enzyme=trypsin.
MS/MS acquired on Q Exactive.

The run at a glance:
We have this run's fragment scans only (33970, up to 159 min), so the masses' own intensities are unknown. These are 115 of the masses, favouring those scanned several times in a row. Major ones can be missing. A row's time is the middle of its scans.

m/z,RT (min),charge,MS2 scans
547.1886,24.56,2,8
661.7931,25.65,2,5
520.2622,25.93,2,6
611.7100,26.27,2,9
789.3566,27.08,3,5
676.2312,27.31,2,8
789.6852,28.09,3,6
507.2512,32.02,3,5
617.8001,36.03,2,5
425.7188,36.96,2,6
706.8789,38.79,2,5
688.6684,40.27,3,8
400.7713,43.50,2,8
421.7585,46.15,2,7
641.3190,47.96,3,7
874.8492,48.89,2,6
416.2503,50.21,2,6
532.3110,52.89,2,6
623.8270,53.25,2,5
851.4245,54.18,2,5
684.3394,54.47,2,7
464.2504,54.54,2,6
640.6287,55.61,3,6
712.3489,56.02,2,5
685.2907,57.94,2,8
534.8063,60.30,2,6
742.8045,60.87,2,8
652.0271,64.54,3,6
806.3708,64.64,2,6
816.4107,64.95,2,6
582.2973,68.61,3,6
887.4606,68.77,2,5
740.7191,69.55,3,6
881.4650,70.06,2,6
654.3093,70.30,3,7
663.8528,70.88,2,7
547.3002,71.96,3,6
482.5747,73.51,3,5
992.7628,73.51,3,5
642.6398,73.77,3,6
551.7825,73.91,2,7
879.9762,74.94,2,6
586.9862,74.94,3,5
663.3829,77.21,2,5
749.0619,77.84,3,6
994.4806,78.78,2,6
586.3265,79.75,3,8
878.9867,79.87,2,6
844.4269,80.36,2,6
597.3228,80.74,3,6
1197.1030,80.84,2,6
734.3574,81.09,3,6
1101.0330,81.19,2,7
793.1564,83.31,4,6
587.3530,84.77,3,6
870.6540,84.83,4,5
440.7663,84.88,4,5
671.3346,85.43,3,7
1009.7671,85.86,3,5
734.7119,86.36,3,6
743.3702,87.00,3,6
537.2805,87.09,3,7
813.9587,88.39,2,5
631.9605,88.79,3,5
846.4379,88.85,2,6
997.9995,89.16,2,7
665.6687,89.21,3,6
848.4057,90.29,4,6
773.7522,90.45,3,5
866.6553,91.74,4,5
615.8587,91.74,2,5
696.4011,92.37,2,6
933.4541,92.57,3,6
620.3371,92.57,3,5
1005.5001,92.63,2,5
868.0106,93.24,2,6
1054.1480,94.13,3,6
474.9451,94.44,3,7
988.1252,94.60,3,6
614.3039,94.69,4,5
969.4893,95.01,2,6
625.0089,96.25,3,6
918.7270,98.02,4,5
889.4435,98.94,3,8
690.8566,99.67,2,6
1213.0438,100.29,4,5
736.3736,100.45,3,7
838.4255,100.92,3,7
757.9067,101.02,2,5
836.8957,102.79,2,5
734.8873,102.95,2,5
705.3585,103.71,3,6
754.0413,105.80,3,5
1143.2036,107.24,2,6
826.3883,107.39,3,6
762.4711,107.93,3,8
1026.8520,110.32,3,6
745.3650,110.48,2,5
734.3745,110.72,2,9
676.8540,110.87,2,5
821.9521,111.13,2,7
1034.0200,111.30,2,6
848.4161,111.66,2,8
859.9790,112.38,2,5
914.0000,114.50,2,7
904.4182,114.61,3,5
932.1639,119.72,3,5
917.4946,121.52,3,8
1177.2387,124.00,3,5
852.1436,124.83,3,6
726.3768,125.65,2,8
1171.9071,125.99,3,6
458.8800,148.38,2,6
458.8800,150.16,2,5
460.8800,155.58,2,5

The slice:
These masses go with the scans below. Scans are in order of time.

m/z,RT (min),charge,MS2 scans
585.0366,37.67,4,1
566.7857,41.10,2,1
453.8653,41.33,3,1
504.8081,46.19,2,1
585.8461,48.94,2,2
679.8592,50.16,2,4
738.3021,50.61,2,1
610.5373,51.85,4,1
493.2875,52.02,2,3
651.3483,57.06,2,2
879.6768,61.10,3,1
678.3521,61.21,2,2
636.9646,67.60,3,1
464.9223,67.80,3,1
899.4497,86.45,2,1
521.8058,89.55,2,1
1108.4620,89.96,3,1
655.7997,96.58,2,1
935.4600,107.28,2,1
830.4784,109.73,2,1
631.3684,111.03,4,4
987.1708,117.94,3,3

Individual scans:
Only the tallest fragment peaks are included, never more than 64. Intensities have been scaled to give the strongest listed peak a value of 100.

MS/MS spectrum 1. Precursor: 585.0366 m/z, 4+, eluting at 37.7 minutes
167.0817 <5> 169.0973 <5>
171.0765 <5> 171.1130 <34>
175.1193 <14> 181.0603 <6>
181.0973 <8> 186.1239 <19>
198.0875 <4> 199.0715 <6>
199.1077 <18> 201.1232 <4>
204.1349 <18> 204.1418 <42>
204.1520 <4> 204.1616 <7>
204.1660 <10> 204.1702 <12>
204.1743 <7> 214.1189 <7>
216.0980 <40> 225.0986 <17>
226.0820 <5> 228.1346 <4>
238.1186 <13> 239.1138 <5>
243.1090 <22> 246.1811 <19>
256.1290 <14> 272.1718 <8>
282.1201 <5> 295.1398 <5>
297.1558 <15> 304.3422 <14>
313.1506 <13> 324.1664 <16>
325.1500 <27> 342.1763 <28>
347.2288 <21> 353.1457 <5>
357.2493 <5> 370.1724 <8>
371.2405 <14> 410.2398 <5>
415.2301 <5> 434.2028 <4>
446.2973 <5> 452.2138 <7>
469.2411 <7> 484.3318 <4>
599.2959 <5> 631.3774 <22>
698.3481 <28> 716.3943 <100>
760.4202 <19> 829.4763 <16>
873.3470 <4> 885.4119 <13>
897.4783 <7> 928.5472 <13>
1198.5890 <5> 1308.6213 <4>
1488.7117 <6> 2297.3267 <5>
Matched peaks: y2+ +VK 246.1811; y3+ +T 347.2288; y4+ +V 446.2973; y6+ +GQ 631.3774; y7+ +E 760.4202; y8+ +H 897.4783; y13+ 1488.7117; y16++ +GSH 885.4119; b5+ 469.2411; b5-NH3+ 452.2138
Best hit: VGPTNVGSHYQGQDHEGQVTVK
ID confidence: 90%

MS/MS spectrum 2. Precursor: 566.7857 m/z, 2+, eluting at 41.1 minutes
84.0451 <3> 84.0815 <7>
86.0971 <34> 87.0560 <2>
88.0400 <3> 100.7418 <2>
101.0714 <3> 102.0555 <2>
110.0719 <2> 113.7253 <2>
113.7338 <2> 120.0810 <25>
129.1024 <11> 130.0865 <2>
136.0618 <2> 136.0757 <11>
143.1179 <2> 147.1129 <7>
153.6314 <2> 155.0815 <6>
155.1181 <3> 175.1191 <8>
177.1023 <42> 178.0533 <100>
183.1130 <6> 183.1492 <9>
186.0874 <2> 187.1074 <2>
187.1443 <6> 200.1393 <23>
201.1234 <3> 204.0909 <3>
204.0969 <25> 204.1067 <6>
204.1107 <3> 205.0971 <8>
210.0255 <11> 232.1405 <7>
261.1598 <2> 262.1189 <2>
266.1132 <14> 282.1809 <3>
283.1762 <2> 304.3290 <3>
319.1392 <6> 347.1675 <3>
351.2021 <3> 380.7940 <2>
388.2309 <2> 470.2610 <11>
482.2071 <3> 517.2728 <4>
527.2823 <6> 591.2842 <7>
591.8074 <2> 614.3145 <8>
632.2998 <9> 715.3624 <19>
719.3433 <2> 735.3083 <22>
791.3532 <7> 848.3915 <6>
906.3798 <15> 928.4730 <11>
Matched peaks: y1+ +K 147.1129; y4+ +PPE 470.2610; y5+ +G 527.2823; y6+ +S 614.3145; y7+ +T 715.3624; y10+ +GGV 928.4730; b2+ +GF 205.0971; b3+ +G 262.1189; b4+ +G 319.1392; y1-H2O+ 129.1024; y1-NH3+ 130.0865; a2+ 177.1023; imm(E-H2O) 84.0451; imm(K-NH3) 84.0815; imm(E) 102.0555; imm(F) 120.0810
Best hit: GFGGVTSGPPEK
ID confidence: 99%

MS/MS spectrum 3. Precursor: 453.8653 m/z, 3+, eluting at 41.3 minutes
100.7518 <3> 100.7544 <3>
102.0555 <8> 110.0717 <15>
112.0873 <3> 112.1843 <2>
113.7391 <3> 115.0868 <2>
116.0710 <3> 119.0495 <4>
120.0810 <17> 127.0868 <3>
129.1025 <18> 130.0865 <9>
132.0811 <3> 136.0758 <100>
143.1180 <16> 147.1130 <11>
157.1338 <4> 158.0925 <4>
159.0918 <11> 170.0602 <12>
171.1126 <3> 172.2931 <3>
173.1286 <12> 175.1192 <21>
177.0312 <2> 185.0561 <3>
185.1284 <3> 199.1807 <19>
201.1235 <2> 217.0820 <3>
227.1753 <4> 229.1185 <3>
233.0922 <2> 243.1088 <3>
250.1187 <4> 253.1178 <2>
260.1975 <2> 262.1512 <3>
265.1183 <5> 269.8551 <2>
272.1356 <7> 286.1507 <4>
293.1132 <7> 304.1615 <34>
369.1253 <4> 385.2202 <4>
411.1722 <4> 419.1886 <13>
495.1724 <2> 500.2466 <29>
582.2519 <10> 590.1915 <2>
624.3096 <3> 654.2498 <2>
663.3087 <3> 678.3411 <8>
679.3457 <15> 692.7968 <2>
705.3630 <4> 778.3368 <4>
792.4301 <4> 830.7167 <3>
Matched peaks: y1+ +R 175.1192; y2+ +E 304.1615; y3+ +D 419.1886; y4+ +Y 582.2519; b2+ +DR 272.1356; b3+ +L 385.2202; b4+ +D 500.2466; b5+ +Y 663.3087; b6+ +D 778.3368; y1-NH3+ 158.0925; y2-H2O+ 286.1507; int. LD-CO 201.1235; int. LD 229.1185; imm(E) 102.0555; imm(R-NH3) 112.0873; imm(Y) 136.0758
Best hit: DRLDYDYDER
ID confidence: 99%

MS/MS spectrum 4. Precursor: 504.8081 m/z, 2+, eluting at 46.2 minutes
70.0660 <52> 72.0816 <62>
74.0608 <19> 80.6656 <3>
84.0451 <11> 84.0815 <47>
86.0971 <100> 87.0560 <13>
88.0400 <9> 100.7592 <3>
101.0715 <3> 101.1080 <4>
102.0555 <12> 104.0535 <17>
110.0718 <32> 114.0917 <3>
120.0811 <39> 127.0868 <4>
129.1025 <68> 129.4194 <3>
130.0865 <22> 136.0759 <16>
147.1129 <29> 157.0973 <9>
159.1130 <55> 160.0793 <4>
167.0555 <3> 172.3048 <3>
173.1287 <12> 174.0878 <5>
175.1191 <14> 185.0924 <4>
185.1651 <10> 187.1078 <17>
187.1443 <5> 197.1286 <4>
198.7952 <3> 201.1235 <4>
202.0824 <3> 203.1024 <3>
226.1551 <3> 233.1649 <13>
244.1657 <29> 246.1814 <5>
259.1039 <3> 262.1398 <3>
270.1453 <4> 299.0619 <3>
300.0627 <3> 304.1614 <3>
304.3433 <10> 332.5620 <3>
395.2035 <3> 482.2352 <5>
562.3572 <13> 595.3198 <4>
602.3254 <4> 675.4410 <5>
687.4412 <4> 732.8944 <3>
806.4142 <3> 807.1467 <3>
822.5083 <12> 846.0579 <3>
Matched peaks: y1+ +K 147.1129; y5+ 562.3572; y6+ +I 675.4410; y7+ +F 822.5083; b2+ +SV 187.1078; y1-H2O+ 129.1025; y1-NH3+ 130.0865; a2+ 159.1130; int. IS-CO 173.1287; int. IS 201.1235; imm(V) 72.0816; imm(K-NH3) 84.0815; imm(L/I) 86.0971; imm(K) 101.1080; imm(F) 120.0811
Best hit: SVFISSLKK
ID confidence: 55%

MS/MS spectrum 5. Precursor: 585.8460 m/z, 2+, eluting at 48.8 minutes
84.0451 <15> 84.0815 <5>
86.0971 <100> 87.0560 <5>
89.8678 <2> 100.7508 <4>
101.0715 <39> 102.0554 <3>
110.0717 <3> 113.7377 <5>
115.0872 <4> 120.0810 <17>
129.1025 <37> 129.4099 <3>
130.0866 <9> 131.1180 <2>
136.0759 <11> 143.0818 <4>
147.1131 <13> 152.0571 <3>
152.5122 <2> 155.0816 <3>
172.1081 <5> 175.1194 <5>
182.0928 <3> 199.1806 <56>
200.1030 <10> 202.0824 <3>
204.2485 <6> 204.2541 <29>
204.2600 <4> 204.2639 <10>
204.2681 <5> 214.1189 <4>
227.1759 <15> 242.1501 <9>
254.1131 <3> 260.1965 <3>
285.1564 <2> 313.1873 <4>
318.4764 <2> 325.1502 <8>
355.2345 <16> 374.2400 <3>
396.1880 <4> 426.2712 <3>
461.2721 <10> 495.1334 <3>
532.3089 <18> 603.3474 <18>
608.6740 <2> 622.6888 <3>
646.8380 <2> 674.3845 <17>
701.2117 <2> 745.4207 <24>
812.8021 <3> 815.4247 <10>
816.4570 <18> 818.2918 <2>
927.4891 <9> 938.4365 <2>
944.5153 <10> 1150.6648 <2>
Matched peaks: y1+ +K 147.1131; y2+ +L 260.1965; y3+ +N 374.2400; y4+ +S 461.2721; y5+ +A 532.3089; y6+ +A 603.3474; y7+ +A 674.3845; y8+ +A 745.4207; y9+ +A 816.4570; y10+ +Q 944.5153; b2+ +LI 227.1759; b3+ +Q 355.2345; b4+ +A 426.2712; y1-H2O+ 129.1025; y1-NH3+ 130.0866; y10-NH3+ 927.4891; a2+ 199.1806; int. AA-CO 115.0872; int. AA 143.0818; int. QA-CO 172.1081; int. QA 200.1030; int. SN 202.0824; int. AAA 214.1189; int. IQ 242.1501; int. AAAA 285.1564; int. IQA 313.1873; imm(Q-NH3) 84.0451; imm(K-NH3) 84.0815; imm(L/I) 86.0971; imm(N) 87.0560; imm(Q) 101.0715
Best hit: LIQAAAAASNLK
ID confidence: 99%

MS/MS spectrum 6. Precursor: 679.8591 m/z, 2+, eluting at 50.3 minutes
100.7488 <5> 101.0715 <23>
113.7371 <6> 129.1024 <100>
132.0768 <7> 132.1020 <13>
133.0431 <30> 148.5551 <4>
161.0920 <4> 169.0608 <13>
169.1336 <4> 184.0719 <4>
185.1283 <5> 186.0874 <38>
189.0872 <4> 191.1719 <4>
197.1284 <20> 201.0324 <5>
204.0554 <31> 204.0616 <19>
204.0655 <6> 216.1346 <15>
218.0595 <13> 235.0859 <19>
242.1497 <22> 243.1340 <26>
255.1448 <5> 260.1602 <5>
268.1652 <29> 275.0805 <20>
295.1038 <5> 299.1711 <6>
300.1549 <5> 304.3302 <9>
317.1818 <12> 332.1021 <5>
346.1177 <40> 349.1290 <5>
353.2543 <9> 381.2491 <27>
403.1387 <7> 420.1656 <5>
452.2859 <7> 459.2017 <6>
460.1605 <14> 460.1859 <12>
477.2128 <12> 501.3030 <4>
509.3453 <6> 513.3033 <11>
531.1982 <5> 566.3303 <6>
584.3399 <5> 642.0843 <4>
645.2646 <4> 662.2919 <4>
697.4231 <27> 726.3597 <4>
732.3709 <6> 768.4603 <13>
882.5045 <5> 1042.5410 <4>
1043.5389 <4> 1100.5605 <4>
Matched peaks: y1+ +L 132.1020; y2+ +Q 260.1602; y4+ +C(+57.02)G 477.2128; y6+ +AN 662.2919; b2+ +TS 189.0872; b3+ +K 317.1818; b5+ +PV 513.3033; b6+ +A 584.3399; b7+ +I 697.4231; b8+ +A 768.4603; b9+ +N 882.5045; b10+ +C(+57.02) 1042.5410; y2-H2O+ 242.1497; y2-NH3+ 243.1340; y4-H2O+ 459.2017; y4-NH3+ 460.1859; y6-NH3+ 645.2646; b3-H2O+ 299.1711; b3-NH3+ 300.1549; b6-H2O+ 566.3303; a2+ 161.0920; int. PVA 268.1652; int. NC(+57.02)G 332.1021; int. ANC(+57.02) 346.1177; int. PVAI 381.2491; int. ANC(+57.02)G 403.1387; int. PVAIA 452.2859; int. NC(+57.02)GQ 460.1605; imm(Q) 101.0715; imm(C(cam)) 133.0431; b10+ M+1 1043.5389
Best hit: TSKPVAIANC(+57.02)GQL
ID confidence: 99%

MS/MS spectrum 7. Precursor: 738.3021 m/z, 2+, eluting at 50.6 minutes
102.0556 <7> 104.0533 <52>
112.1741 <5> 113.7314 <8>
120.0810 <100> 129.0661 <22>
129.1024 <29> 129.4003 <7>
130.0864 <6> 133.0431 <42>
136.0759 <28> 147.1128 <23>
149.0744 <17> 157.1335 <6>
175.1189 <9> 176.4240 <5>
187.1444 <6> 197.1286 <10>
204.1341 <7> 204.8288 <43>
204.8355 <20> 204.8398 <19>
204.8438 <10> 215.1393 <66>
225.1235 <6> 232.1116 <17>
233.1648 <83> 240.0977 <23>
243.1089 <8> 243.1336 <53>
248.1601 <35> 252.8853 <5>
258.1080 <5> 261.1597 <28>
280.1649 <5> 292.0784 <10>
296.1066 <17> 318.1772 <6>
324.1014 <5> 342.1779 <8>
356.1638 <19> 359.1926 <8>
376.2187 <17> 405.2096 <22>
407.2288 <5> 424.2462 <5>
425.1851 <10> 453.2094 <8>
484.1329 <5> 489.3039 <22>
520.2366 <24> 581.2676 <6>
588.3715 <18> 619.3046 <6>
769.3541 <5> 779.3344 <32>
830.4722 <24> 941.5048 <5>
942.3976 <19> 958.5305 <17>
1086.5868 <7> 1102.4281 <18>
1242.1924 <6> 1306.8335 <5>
Matched peaks: y1+ +K 147.1128; y2+ +G 204.1341; y3+ +N 318.1772; y4+ +S 405.2096; y5+ +D 520.2366; y6+ +V 619.3046; y7+ +C(+57.02) 779.3344; y8+ +Y 942.3976; y9+ +C(+57.02) 1102.4281; b2+ +EL 243.1336; y1-H2O+ 129.1024; y1-NH3+ 130.0864; b2-H2O+ 225.1235; b3-H2O+ 356.1638; a1+ 102.0556; a2+ 215.1393; int. C(+57.02)YC(+57.02) 484.1329; imm(M) 104.0533; imm(C(cam)) 133.0431; imm(Y) 136.0759
Best hit: ELMC(+57.02)YC(+57.02)VDSNGK
ID confidence: 99%
Probable second peptide in the scan: FLEQQNQVLQTK/2 at m/z 738.40, with y2+ 248.1601; b2+ 261.1597; y3+ 376.2187; y4+ 489.3039; y5+ 588.3715; y7+ 830.4722; y8+ 958.5305; y9+ 1086.5868

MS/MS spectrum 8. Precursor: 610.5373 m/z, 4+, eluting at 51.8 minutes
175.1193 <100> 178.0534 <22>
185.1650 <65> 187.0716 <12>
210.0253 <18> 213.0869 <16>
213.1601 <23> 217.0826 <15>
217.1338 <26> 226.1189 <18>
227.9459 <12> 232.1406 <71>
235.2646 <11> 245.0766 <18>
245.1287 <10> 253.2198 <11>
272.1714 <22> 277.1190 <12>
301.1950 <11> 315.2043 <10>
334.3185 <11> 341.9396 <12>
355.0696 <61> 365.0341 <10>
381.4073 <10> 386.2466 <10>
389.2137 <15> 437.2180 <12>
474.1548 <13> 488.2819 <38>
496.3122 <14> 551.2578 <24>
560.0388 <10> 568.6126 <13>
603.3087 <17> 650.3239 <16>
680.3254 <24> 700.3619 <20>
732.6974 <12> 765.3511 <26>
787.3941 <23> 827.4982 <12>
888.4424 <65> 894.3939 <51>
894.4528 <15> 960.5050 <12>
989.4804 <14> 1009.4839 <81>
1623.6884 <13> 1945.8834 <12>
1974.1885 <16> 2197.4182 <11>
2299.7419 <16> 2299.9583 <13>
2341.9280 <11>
Matched peaks: y1+ +R 175.1193; y3+ +VD 389.2137; y4+ +V 488.2819; y5+ +D 603.3087; y6+ +P 700.3619; y7+ +S 787.3941; y8+ +T 888.4424; b5+ 551.2578; b6+ +V 650.3239; b7+ +D 765.3511; b8+ +E 894.3939
Best hit: GLHDQVDELGN(+0.98)EDKTSPDVVDR
ID confidence: 90%

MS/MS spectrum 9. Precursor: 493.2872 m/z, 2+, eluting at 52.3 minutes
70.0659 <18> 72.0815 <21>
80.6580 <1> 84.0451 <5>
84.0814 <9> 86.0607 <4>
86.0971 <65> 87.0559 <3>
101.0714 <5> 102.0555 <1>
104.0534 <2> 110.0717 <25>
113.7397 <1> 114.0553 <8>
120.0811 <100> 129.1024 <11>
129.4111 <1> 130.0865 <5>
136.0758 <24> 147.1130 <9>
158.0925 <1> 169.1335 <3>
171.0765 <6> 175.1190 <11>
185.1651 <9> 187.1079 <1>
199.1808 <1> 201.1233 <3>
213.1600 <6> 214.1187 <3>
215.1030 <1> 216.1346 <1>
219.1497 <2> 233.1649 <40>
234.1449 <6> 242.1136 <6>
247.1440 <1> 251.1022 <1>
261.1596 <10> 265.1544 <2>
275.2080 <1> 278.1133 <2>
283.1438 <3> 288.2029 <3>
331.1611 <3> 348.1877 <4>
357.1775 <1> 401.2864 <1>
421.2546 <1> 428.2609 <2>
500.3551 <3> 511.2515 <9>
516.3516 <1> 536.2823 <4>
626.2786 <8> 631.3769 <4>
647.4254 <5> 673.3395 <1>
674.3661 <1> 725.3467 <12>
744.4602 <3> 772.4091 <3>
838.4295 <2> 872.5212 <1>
Matched peaks: y1+ +K 147.1130; y2+ +K 275.2080; y4+ +QL 516.3516; y5+ +D 631.3769; y6+ +L 744.4602; y8+ +GA 872.5212; b1+ +(+42.01)-A 114.0553; b2+ +G 171.0765; b3+ +A 242.1136; y1-H2O+ 129.1024; y1-NH3+ 130.0865; a1+ 86.0607; a3+ 214.1187; int. LDQ 357.1775; imm(Q-NH3) 84.0451; imm(K-NH3) 84.0814; imm(L/I) 86.0971; imm(Q) 101.0714
Best hit: (+42.01)-AGALDQLKK
ID confidence: 99%

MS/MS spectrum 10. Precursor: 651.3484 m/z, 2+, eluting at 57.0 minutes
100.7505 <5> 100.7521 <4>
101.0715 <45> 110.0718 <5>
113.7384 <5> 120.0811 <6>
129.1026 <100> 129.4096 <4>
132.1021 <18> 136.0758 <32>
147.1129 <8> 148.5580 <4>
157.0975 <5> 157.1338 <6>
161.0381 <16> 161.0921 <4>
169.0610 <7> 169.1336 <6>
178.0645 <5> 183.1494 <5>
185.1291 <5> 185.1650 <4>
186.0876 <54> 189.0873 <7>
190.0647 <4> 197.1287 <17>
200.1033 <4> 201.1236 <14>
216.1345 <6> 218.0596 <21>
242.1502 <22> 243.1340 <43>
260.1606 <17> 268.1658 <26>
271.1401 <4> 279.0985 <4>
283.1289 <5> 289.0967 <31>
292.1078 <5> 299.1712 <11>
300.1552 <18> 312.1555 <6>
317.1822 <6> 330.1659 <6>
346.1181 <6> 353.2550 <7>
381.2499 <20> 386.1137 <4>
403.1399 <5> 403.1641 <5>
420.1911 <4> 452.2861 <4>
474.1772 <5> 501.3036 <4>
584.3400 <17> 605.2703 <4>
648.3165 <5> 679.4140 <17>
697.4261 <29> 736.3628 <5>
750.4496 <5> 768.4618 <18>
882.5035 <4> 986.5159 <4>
Against scan 6, this peptide measures about 57.02 Da lighter. Recurring here: that scan's b2+, b3+, b6+, b7+, b8+, b9+, y1+ and y2+. Moved by the same mass: scan 6's y4+ to 420.1911, y6+ to 605.2703.
Matched peaks: y1+ +L 132.1021; y2+ +Q 260.1606; y4+ +CG 420.1911; y6+ +AN 605.2703; b2+ +TS 189.0873; b3+ +K 317.1822; b6+ +PVA 584.3400; b7+ +I 697.4261; b8+ +A 768.4618; b9+ +N 882.5035; y2-H2O+ 242.1502; y2-NH3+ 243.1340; y4-NH3+ 403.1641; b3-H2O+ 299.1712; b3-NH3+ 300.1552; b7-H2O+ 679.4140; b8-H2O+ 750.4496; a2+ 161.0921; int. PVA 268.1658; int. ANC 289.0967; int. ANCG 346.1181; int. PVAI 381.2499; int. NCGQ 403.1399; int. PVAIA 452.2861; imm(Q) 101.0715
Best hit: TSKPVAIANCGQL
ID confidence: 99%

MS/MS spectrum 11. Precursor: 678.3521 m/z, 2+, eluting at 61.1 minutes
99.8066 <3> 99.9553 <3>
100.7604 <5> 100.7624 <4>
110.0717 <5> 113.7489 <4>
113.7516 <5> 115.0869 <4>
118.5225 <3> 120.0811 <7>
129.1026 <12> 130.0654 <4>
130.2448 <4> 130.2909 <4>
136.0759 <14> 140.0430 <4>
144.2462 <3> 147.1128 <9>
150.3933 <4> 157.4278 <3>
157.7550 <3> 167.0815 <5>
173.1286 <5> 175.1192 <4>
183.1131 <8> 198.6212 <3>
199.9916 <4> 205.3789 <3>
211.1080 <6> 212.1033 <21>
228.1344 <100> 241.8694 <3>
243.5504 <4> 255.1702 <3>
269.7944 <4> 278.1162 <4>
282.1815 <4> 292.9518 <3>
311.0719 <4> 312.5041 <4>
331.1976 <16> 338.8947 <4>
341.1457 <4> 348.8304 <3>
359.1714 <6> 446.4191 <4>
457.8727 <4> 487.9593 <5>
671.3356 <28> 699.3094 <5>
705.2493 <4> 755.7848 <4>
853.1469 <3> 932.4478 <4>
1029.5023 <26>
Matched peaks: y1+ +K 147.1128; y3+ +PS 331.1976; y6+ +PQD 671.3356; y8+ +NF 932.4478; y9+ +P 1029.5023; b2+ +LN 228.1344; y1-H2O+ 129.1026; b2-NH3+ 211.1080; int. PN 212.1033; int. PQD 341.1457; int. PNF 359.1714; int. PNFPQD 699.3094; imm(F) 120.0811
Best hit: LNVPNFPQDPSK
ID confidence: 99%

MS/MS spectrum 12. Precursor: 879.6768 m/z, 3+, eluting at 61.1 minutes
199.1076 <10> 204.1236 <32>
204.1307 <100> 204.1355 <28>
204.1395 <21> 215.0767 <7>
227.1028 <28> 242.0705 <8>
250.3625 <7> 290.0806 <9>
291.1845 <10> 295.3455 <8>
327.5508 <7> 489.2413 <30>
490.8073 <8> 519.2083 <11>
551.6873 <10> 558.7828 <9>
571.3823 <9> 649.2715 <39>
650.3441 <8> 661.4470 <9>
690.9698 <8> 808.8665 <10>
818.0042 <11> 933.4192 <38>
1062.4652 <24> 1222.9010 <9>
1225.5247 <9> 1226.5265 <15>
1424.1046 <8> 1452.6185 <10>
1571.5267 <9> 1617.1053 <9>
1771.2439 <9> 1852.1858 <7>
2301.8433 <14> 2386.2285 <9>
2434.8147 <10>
Matched peaks: y5+ 489.2413; y6+ +C(+57.02) 649.2715; y9+ +GNL 933.4192; y10+ +E 1062.4652; y11+ +Y 1225.5247; int. PEYE 519.2083
Best hit: LC(+57.02)EC(+57.02)NDFSC(+57.02)PEYEGNLC(+57.02)GGAER
ID confidence: 60%

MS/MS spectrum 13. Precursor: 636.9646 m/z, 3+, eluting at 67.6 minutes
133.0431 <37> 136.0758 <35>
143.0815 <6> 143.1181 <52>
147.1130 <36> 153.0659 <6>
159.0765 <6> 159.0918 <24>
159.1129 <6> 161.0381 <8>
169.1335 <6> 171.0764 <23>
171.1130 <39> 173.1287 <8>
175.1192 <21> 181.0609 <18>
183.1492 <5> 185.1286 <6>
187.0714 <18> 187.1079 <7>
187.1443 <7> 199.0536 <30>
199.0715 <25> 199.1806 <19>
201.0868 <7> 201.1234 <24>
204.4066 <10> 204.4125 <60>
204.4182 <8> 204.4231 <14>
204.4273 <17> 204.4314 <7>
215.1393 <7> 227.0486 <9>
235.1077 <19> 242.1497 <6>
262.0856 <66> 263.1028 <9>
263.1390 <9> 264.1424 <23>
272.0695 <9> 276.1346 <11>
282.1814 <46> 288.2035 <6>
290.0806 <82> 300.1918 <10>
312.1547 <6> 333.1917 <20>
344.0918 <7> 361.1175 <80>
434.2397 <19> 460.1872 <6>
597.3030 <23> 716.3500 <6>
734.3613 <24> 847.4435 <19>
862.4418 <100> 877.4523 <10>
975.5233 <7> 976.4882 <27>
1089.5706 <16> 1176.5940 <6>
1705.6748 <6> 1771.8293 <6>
Matched peaks: y1+ +K 147.1130; y2+ +W 333.1917; y3+ +T 434.2397; y4+ +Y 597.3030; y5+ +H 734.3613; y6+ +L 847.4435; y7+ +E 976.4882; y8+ +L 1089.5706; y9+ +S 1176.5940; b2+ +C(+57.02)E 290.0806; b3+ +A 361.1175; b4+ +V 460.1872; y5-H2O+ 716.3500; b2-H2O+ 272.0695; a1+ 133.0431; a2+ 262.0856; int. AV-CO 143.1181; int. AD-CO 159.0765; int. AV 171.1130; int. SL-CO 173.1287; int. AD 187.0714; int. EA 201.0868; int. SL 201.1234; int. AVA 242.1497; imm(Y) 136.0758; imm(W) 159.0918
Best hit: C(+57.02)EAVADSSLELHYTWK
ID confidence: 99%

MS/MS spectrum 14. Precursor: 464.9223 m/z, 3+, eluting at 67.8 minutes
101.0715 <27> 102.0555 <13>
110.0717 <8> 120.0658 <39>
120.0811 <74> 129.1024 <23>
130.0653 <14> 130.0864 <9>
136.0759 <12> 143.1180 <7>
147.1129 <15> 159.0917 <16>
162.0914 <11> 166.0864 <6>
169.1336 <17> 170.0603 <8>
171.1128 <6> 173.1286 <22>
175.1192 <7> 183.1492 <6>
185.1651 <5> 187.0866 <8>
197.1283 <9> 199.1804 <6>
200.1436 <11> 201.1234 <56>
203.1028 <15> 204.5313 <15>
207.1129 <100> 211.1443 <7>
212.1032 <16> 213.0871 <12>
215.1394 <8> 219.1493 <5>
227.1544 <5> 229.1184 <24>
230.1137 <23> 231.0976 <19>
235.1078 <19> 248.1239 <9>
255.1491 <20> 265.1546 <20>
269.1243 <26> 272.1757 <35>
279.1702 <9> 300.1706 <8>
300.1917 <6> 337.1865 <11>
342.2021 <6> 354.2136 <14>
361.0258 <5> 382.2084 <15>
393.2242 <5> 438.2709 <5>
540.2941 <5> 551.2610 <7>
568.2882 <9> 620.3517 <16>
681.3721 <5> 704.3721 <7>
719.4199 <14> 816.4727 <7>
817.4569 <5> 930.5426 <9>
Matched peaks: y1+ +K 147.1129; y3+ +YK 438.2709; y5+ +EH 704.3721; y6+ +I 817.4569; y7+ +L 930.5426; b2+ +SF 235.1078; y1-H2O+ 129.1024; y1-NH3+ 130.0864; a2+ 207.1129; int. VEL 342.2021; imm(E) 102.0555; imm(H) 110.0717; imm(F) 120.0811; imm(Y) 136.0759
Best hit: SFVELIEHYKK
ID confidence: 99%

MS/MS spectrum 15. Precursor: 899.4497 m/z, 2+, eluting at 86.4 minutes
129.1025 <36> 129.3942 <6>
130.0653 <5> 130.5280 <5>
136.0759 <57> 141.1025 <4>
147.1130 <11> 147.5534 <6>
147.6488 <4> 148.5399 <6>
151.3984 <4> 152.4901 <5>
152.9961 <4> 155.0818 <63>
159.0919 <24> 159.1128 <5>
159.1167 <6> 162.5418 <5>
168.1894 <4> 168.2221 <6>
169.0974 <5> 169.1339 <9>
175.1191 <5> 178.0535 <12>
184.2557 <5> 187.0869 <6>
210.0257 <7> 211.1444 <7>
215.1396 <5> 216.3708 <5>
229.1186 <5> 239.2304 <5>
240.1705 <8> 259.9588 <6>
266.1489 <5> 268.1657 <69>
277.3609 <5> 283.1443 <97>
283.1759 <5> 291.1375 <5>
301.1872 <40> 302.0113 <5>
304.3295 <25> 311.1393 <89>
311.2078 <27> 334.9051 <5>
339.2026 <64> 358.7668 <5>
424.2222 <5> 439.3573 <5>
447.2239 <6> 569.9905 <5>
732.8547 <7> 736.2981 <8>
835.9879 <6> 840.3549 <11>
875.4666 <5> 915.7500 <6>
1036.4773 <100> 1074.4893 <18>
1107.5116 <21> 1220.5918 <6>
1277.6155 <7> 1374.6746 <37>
Matched peaks: y1+ +K 147.1130; y3+ +PG 301.1872; y7+ 840.3549; y9+ +PV 1036.4773; y10+ +A 1107.5116; y11+ +L 1220.5918; y12+ +G 1277.6155; y13+ +P 1374.6746; b2+ +FY 311.1393; b3+ +L 424.2222; y1-H2O+ 129.1025; y3-H2O+ 283.1759; y6-NH3+ 736.2981; a2+ 283.1443; int. AP-CO 141.1025; int. PG 155.0818; int. AP 169.0974; int. LP 211.1444; int. LPG 268.1657; int. PGLA 339.2026; int. PVSY 447.2239; imm(Y) 136.0759
Best hit: FYLPGLAPVSYC(+57.02)EPGK
ID confidence: 99%

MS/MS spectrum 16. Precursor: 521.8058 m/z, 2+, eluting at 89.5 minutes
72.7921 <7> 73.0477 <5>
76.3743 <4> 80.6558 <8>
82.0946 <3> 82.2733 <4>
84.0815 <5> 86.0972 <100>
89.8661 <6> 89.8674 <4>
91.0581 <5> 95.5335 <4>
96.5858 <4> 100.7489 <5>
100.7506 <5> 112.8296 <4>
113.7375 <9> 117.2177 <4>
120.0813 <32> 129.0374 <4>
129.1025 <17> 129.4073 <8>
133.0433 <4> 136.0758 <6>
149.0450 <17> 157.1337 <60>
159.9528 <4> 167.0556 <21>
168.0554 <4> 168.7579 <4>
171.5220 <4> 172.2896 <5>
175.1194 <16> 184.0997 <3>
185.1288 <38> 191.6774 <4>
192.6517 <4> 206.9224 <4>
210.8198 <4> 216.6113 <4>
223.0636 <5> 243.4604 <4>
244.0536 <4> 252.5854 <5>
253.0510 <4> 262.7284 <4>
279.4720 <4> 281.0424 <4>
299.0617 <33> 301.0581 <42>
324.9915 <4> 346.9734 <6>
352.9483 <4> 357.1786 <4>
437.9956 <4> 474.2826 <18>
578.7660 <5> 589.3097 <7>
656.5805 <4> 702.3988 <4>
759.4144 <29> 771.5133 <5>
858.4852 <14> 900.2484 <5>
Matched peaks: y1+ +R 175.1194; y3+ +WL 474.2826; y4+ +D 589.3097; y5+ +L 702.3988; y6+ +G 759.4144; y7+ +V 858.4852; b2+ +AL 185.1288; a2+ 157.1337; imm(L/I) 86.0972
Best hit: ALVGLDWLR
ID confidence: 90%

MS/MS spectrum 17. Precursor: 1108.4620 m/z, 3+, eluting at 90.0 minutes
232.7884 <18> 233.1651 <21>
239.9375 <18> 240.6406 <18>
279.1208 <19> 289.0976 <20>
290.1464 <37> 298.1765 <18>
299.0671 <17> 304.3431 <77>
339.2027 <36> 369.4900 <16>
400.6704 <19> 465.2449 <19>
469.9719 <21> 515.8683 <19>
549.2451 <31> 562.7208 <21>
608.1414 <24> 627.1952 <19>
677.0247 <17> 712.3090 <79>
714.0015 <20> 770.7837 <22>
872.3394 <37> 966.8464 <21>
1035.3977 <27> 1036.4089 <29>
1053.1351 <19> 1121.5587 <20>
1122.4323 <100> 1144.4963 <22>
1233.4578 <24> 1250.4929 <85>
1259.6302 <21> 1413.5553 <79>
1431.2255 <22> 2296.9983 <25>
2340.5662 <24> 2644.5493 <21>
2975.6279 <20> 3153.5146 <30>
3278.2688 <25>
Matched peaks: y2+ +DR 290.1464; y4+ +C(+57.02)V 549.2451; y5+ +Y 712.3090; y6+ +C(+57.02) 872.3394; y7+ +Y 1035.3977; y8+ +S 1122.4323; y9+ +Q 1250.4929; y10+ +Y 1413.5553; y9-NH3+ 1233.4578; b10-H2O+ 1144.4963; a2+ 233.1651; int. C(+57.02)Q 289.0976; int. SPL 298.1765; int. PLQ 339.2027; y7+ M+1 1036.4089
Best hit: FIPWC(+57.02)QADGSYSPLQC(+57.02)YQSYC(+57.02)YC(+57.02)VDR
ID confidence: 90%

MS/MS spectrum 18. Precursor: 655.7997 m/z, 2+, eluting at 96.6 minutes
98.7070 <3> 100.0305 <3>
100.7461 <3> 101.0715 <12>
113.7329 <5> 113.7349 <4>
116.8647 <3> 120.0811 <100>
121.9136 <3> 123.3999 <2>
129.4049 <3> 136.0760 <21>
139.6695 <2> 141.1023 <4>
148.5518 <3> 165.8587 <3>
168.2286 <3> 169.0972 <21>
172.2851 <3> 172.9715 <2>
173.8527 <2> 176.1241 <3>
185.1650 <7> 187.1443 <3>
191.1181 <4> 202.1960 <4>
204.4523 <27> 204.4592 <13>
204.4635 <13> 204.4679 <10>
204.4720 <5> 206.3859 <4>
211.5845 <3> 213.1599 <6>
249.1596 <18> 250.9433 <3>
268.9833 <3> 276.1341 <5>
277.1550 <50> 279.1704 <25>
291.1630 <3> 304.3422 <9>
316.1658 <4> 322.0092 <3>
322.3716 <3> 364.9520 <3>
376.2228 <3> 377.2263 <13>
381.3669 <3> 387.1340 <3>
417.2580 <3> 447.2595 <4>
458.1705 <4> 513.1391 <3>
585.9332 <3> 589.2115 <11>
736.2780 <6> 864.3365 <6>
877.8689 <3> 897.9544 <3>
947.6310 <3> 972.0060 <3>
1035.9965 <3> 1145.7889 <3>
Matched peaks: y2+ +FL 279.1704; y4+ +PA 447.2595; b3+ +C(+57.02)PE 387.1340; b4+ +A 458.1705; b5+ +M 589.2115; b6+ +F 736.2780; b7+ +Q 864.3365; int. PAF 316.1658; imm(Q) 101.0715; imm(F) 120.0811
Best hit: C(+57.02)PEAMFQPAFL
ID confidence: 80%

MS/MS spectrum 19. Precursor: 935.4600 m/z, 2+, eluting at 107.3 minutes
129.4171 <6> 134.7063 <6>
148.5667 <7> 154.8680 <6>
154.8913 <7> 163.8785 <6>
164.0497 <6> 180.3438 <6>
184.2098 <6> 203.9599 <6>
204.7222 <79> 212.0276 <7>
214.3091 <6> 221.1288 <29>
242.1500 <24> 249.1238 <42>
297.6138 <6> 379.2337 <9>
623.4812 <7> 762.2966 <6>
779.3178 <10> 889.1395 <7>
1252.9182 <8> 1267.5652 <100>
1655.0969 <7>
Matched peaks: y6+ 779.3178; y10+ 1267.5652; b2+ +TF 249.1238; y6-NH3+ 762.2966; a2+ 221.1288; int. LQ 242.1500
Best hit: TFLQIPLMFPSMC(+57.02)ER
ID confidence: 60%

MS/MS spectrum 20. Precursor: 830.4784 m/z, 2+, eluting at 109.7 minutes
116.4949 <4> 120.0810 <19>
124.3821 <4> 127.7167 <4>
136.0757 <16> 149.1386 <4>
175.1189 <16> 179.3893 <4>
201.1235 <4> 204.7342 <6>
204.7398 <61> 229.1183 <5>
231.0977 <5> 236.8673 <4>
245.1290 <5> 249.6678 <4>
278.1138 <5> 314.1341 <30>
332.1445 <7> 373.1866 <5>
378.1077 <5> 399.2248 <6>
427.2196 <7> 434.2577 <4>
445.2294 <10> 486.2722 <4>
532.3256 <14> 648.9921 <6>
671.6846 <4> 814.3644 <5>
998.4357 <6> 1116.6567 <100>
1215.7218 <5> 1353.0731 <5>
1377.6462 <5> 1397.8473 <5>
Matched peaks: y1+ +R 175.1189; y4+ +PLF 532.3256; y9+ 1116.6567; y10+ +V 1215.7218; b2+ +ET 231.0977; b3+ +T 332.1445; b4+ +L 445.2294; b3-H2O+ 314.1341; b4-H2O+ 427.2196; int. PF 245.1290; int. PFQ 373.1866; int. PFQI 486.2722; imm(F) 120.0810
Best hit: ETTLVPFQIVPLFR
ID confidence: 90%

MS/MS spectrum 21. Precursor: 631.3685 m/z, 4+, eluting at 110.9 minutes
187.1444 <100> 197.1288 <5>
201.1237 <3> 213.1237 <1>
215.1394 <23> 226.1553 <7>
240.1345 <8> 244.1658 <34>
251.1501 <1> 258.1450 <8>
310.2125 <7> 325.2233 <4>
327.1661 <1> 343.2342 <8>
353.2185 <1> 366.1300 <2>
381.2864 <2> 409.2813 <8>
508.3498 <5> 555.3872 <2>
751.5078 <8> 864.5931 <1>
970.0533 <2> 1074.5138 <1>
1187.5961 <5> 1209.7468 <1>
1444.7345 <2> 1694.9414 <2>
Matched peaks: y2+ +PK 244.1658; y3+ +V 343.2342; y5+ +LV 555.3872; y7+ +PV 751.5078; y8+ +I 864.5931; y11+ +HAH 1209.7468; b2+ +TI 215.1394; y2-H2O+ 226.1553; y3-H2O+ 325.2233; b2-H2O+ 197.1288; b3-H2O+ 310.2125; a2+ 187.1444; int. SI 201.1237; int. LGS-H2O 240.1345; int. IH 251.1501; int. LGS 258.1450; int. SDY 366.1300; int. PVLV 409.2813; int. PVLVV 508.3498
Best hit: TILGSISDYIIHHAHIPVLVVPK
ID confidence: 90%

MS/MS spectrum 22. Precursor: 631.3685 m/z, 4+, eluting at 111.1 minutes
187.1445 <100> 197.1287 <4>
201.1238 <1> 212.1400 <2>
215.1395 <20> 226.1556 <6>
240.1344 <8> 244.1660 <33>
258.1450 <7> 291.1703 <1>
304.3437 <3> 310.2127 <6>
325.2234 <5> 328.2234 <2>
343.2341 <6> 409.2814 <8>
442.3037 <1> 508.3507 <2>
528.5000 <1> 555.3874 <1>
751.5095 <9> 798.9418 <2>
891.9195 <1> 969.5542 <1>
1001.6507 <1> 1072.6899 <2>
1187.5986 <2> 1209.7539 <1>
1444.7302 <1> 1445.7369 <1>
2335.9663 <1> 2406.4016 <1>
Same precursor as scan 21 and at about the same time. Recurring here: scan 21's b2+, y2+, y3+, y5+, y7+ and y11+.
Matched peaks: y2+ +PK 244.1660; y3+ +V 343.2341; y4+ +V 442.3037; y5+ +L 555.3874; y7+ +PV 751.5095; y9+ +HI 1001.6507; y10+ +A 1072.6899; y11+ +H 1209.7539; y17++ 969.5542; b2+ +TI 215.1395; b3+ +L 328.2234; y2-H2O+ 226.1556; y3-H2O+ 325.2234; b2-H2O+ 197.1287; b3-H2O+ 310.2127; a2+ 187.1445; int. SI 201.1238; int. LGS-H2O 240.1344; int. LGS 258.1450; int. PVLV 409.2814; int. PVLVV 508.3507
Best hit: TILGSISDYIIHHAHIPVLVVPK
ID confidence: 99%

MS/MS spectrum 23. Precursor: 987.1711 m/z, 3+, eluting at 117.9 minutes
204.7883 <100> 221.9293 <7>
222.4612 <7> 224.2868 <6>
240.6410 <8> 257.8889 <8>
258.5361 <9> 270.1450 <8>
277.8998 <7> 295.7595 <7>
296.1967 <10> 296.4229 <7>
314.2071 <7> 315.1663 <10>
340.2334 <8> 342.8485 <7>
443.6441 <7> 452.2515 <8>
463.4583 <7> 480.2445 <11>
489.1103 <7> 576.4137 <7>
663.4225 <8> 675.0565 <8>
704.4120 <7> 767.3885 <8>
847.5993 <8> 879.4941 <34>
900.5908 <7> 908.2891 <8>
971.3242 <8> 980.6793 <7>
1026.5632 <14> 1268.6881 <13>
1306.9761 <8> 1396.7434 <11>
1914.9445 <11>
Matched peaks: y6+ 663.4225; y8+ +SE 879.4941; y9+ +F 1026.5632; y11+ +EL 1268.6881; y12+ +Q 1396.7434; b3+ +LSI 314.2071; b3-H2O+ 296.1967; int. ISN 315.1663
Best hit: LSISNLDFGVSDSDIQELFSEFGALKK
ID confidence: 60%

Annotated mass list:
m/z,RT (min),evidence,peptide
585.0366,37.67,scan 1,VGPTNVGSHYQGQDHEGQVTVK
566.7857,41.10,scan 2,GFGGVTSGPPEK
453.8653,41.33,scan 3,DRLDYDYDER
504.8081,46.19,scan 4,SVFISSLKK (uncertain)
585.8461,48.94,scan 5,LIQAAAAASNLK
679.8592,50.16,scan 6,TSKPVAIANC(+57.02)GQL
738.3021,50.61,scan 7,ELMC(+57.02)YC(+57.02)VDSNGK
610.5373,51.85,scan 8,GLHDQVDELGN(+0.98)EDKTSPDVVDR
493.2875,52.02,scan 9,(+42.01)-AGALDQLKK
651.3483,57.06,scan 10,TSKPVAIANCGQL
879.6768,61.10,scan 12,LC(+57.02)EC(+57.02)NDFSC(+57.02)PEYEGNLC(+57.02)GGAER (uncertain)
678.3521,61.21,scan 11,LNVPNFPQDPSK
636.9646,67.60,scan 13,C(+57.02)EAVADSSLELHYTWK
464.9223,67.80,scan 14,SFVELIEHYKK
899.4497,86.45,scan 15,FYLPGLAPVSYC(+57.02)EPGK
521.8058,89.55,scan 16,ALVGLDWLR
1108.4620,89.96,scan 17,FIPWC(+57.02)QADGSYSPLQC(+57.02)YQSYC(+57.02)YC(+57.02)VDR
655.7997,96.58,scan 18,C(+57.02)PEAMFQPAFL (uncertain)
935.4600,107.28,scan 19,TFLQIPLMFPSMC(+57.02)ER (uncertain)
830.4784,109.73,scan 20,ETTLVPFQIVPLFR
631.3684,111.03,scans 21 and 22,TILGSISDYIIHHAHIPVLVVPK
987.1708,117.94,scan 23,LSISNLDFGVSDSDIQELFSEFGALKK (uncertain)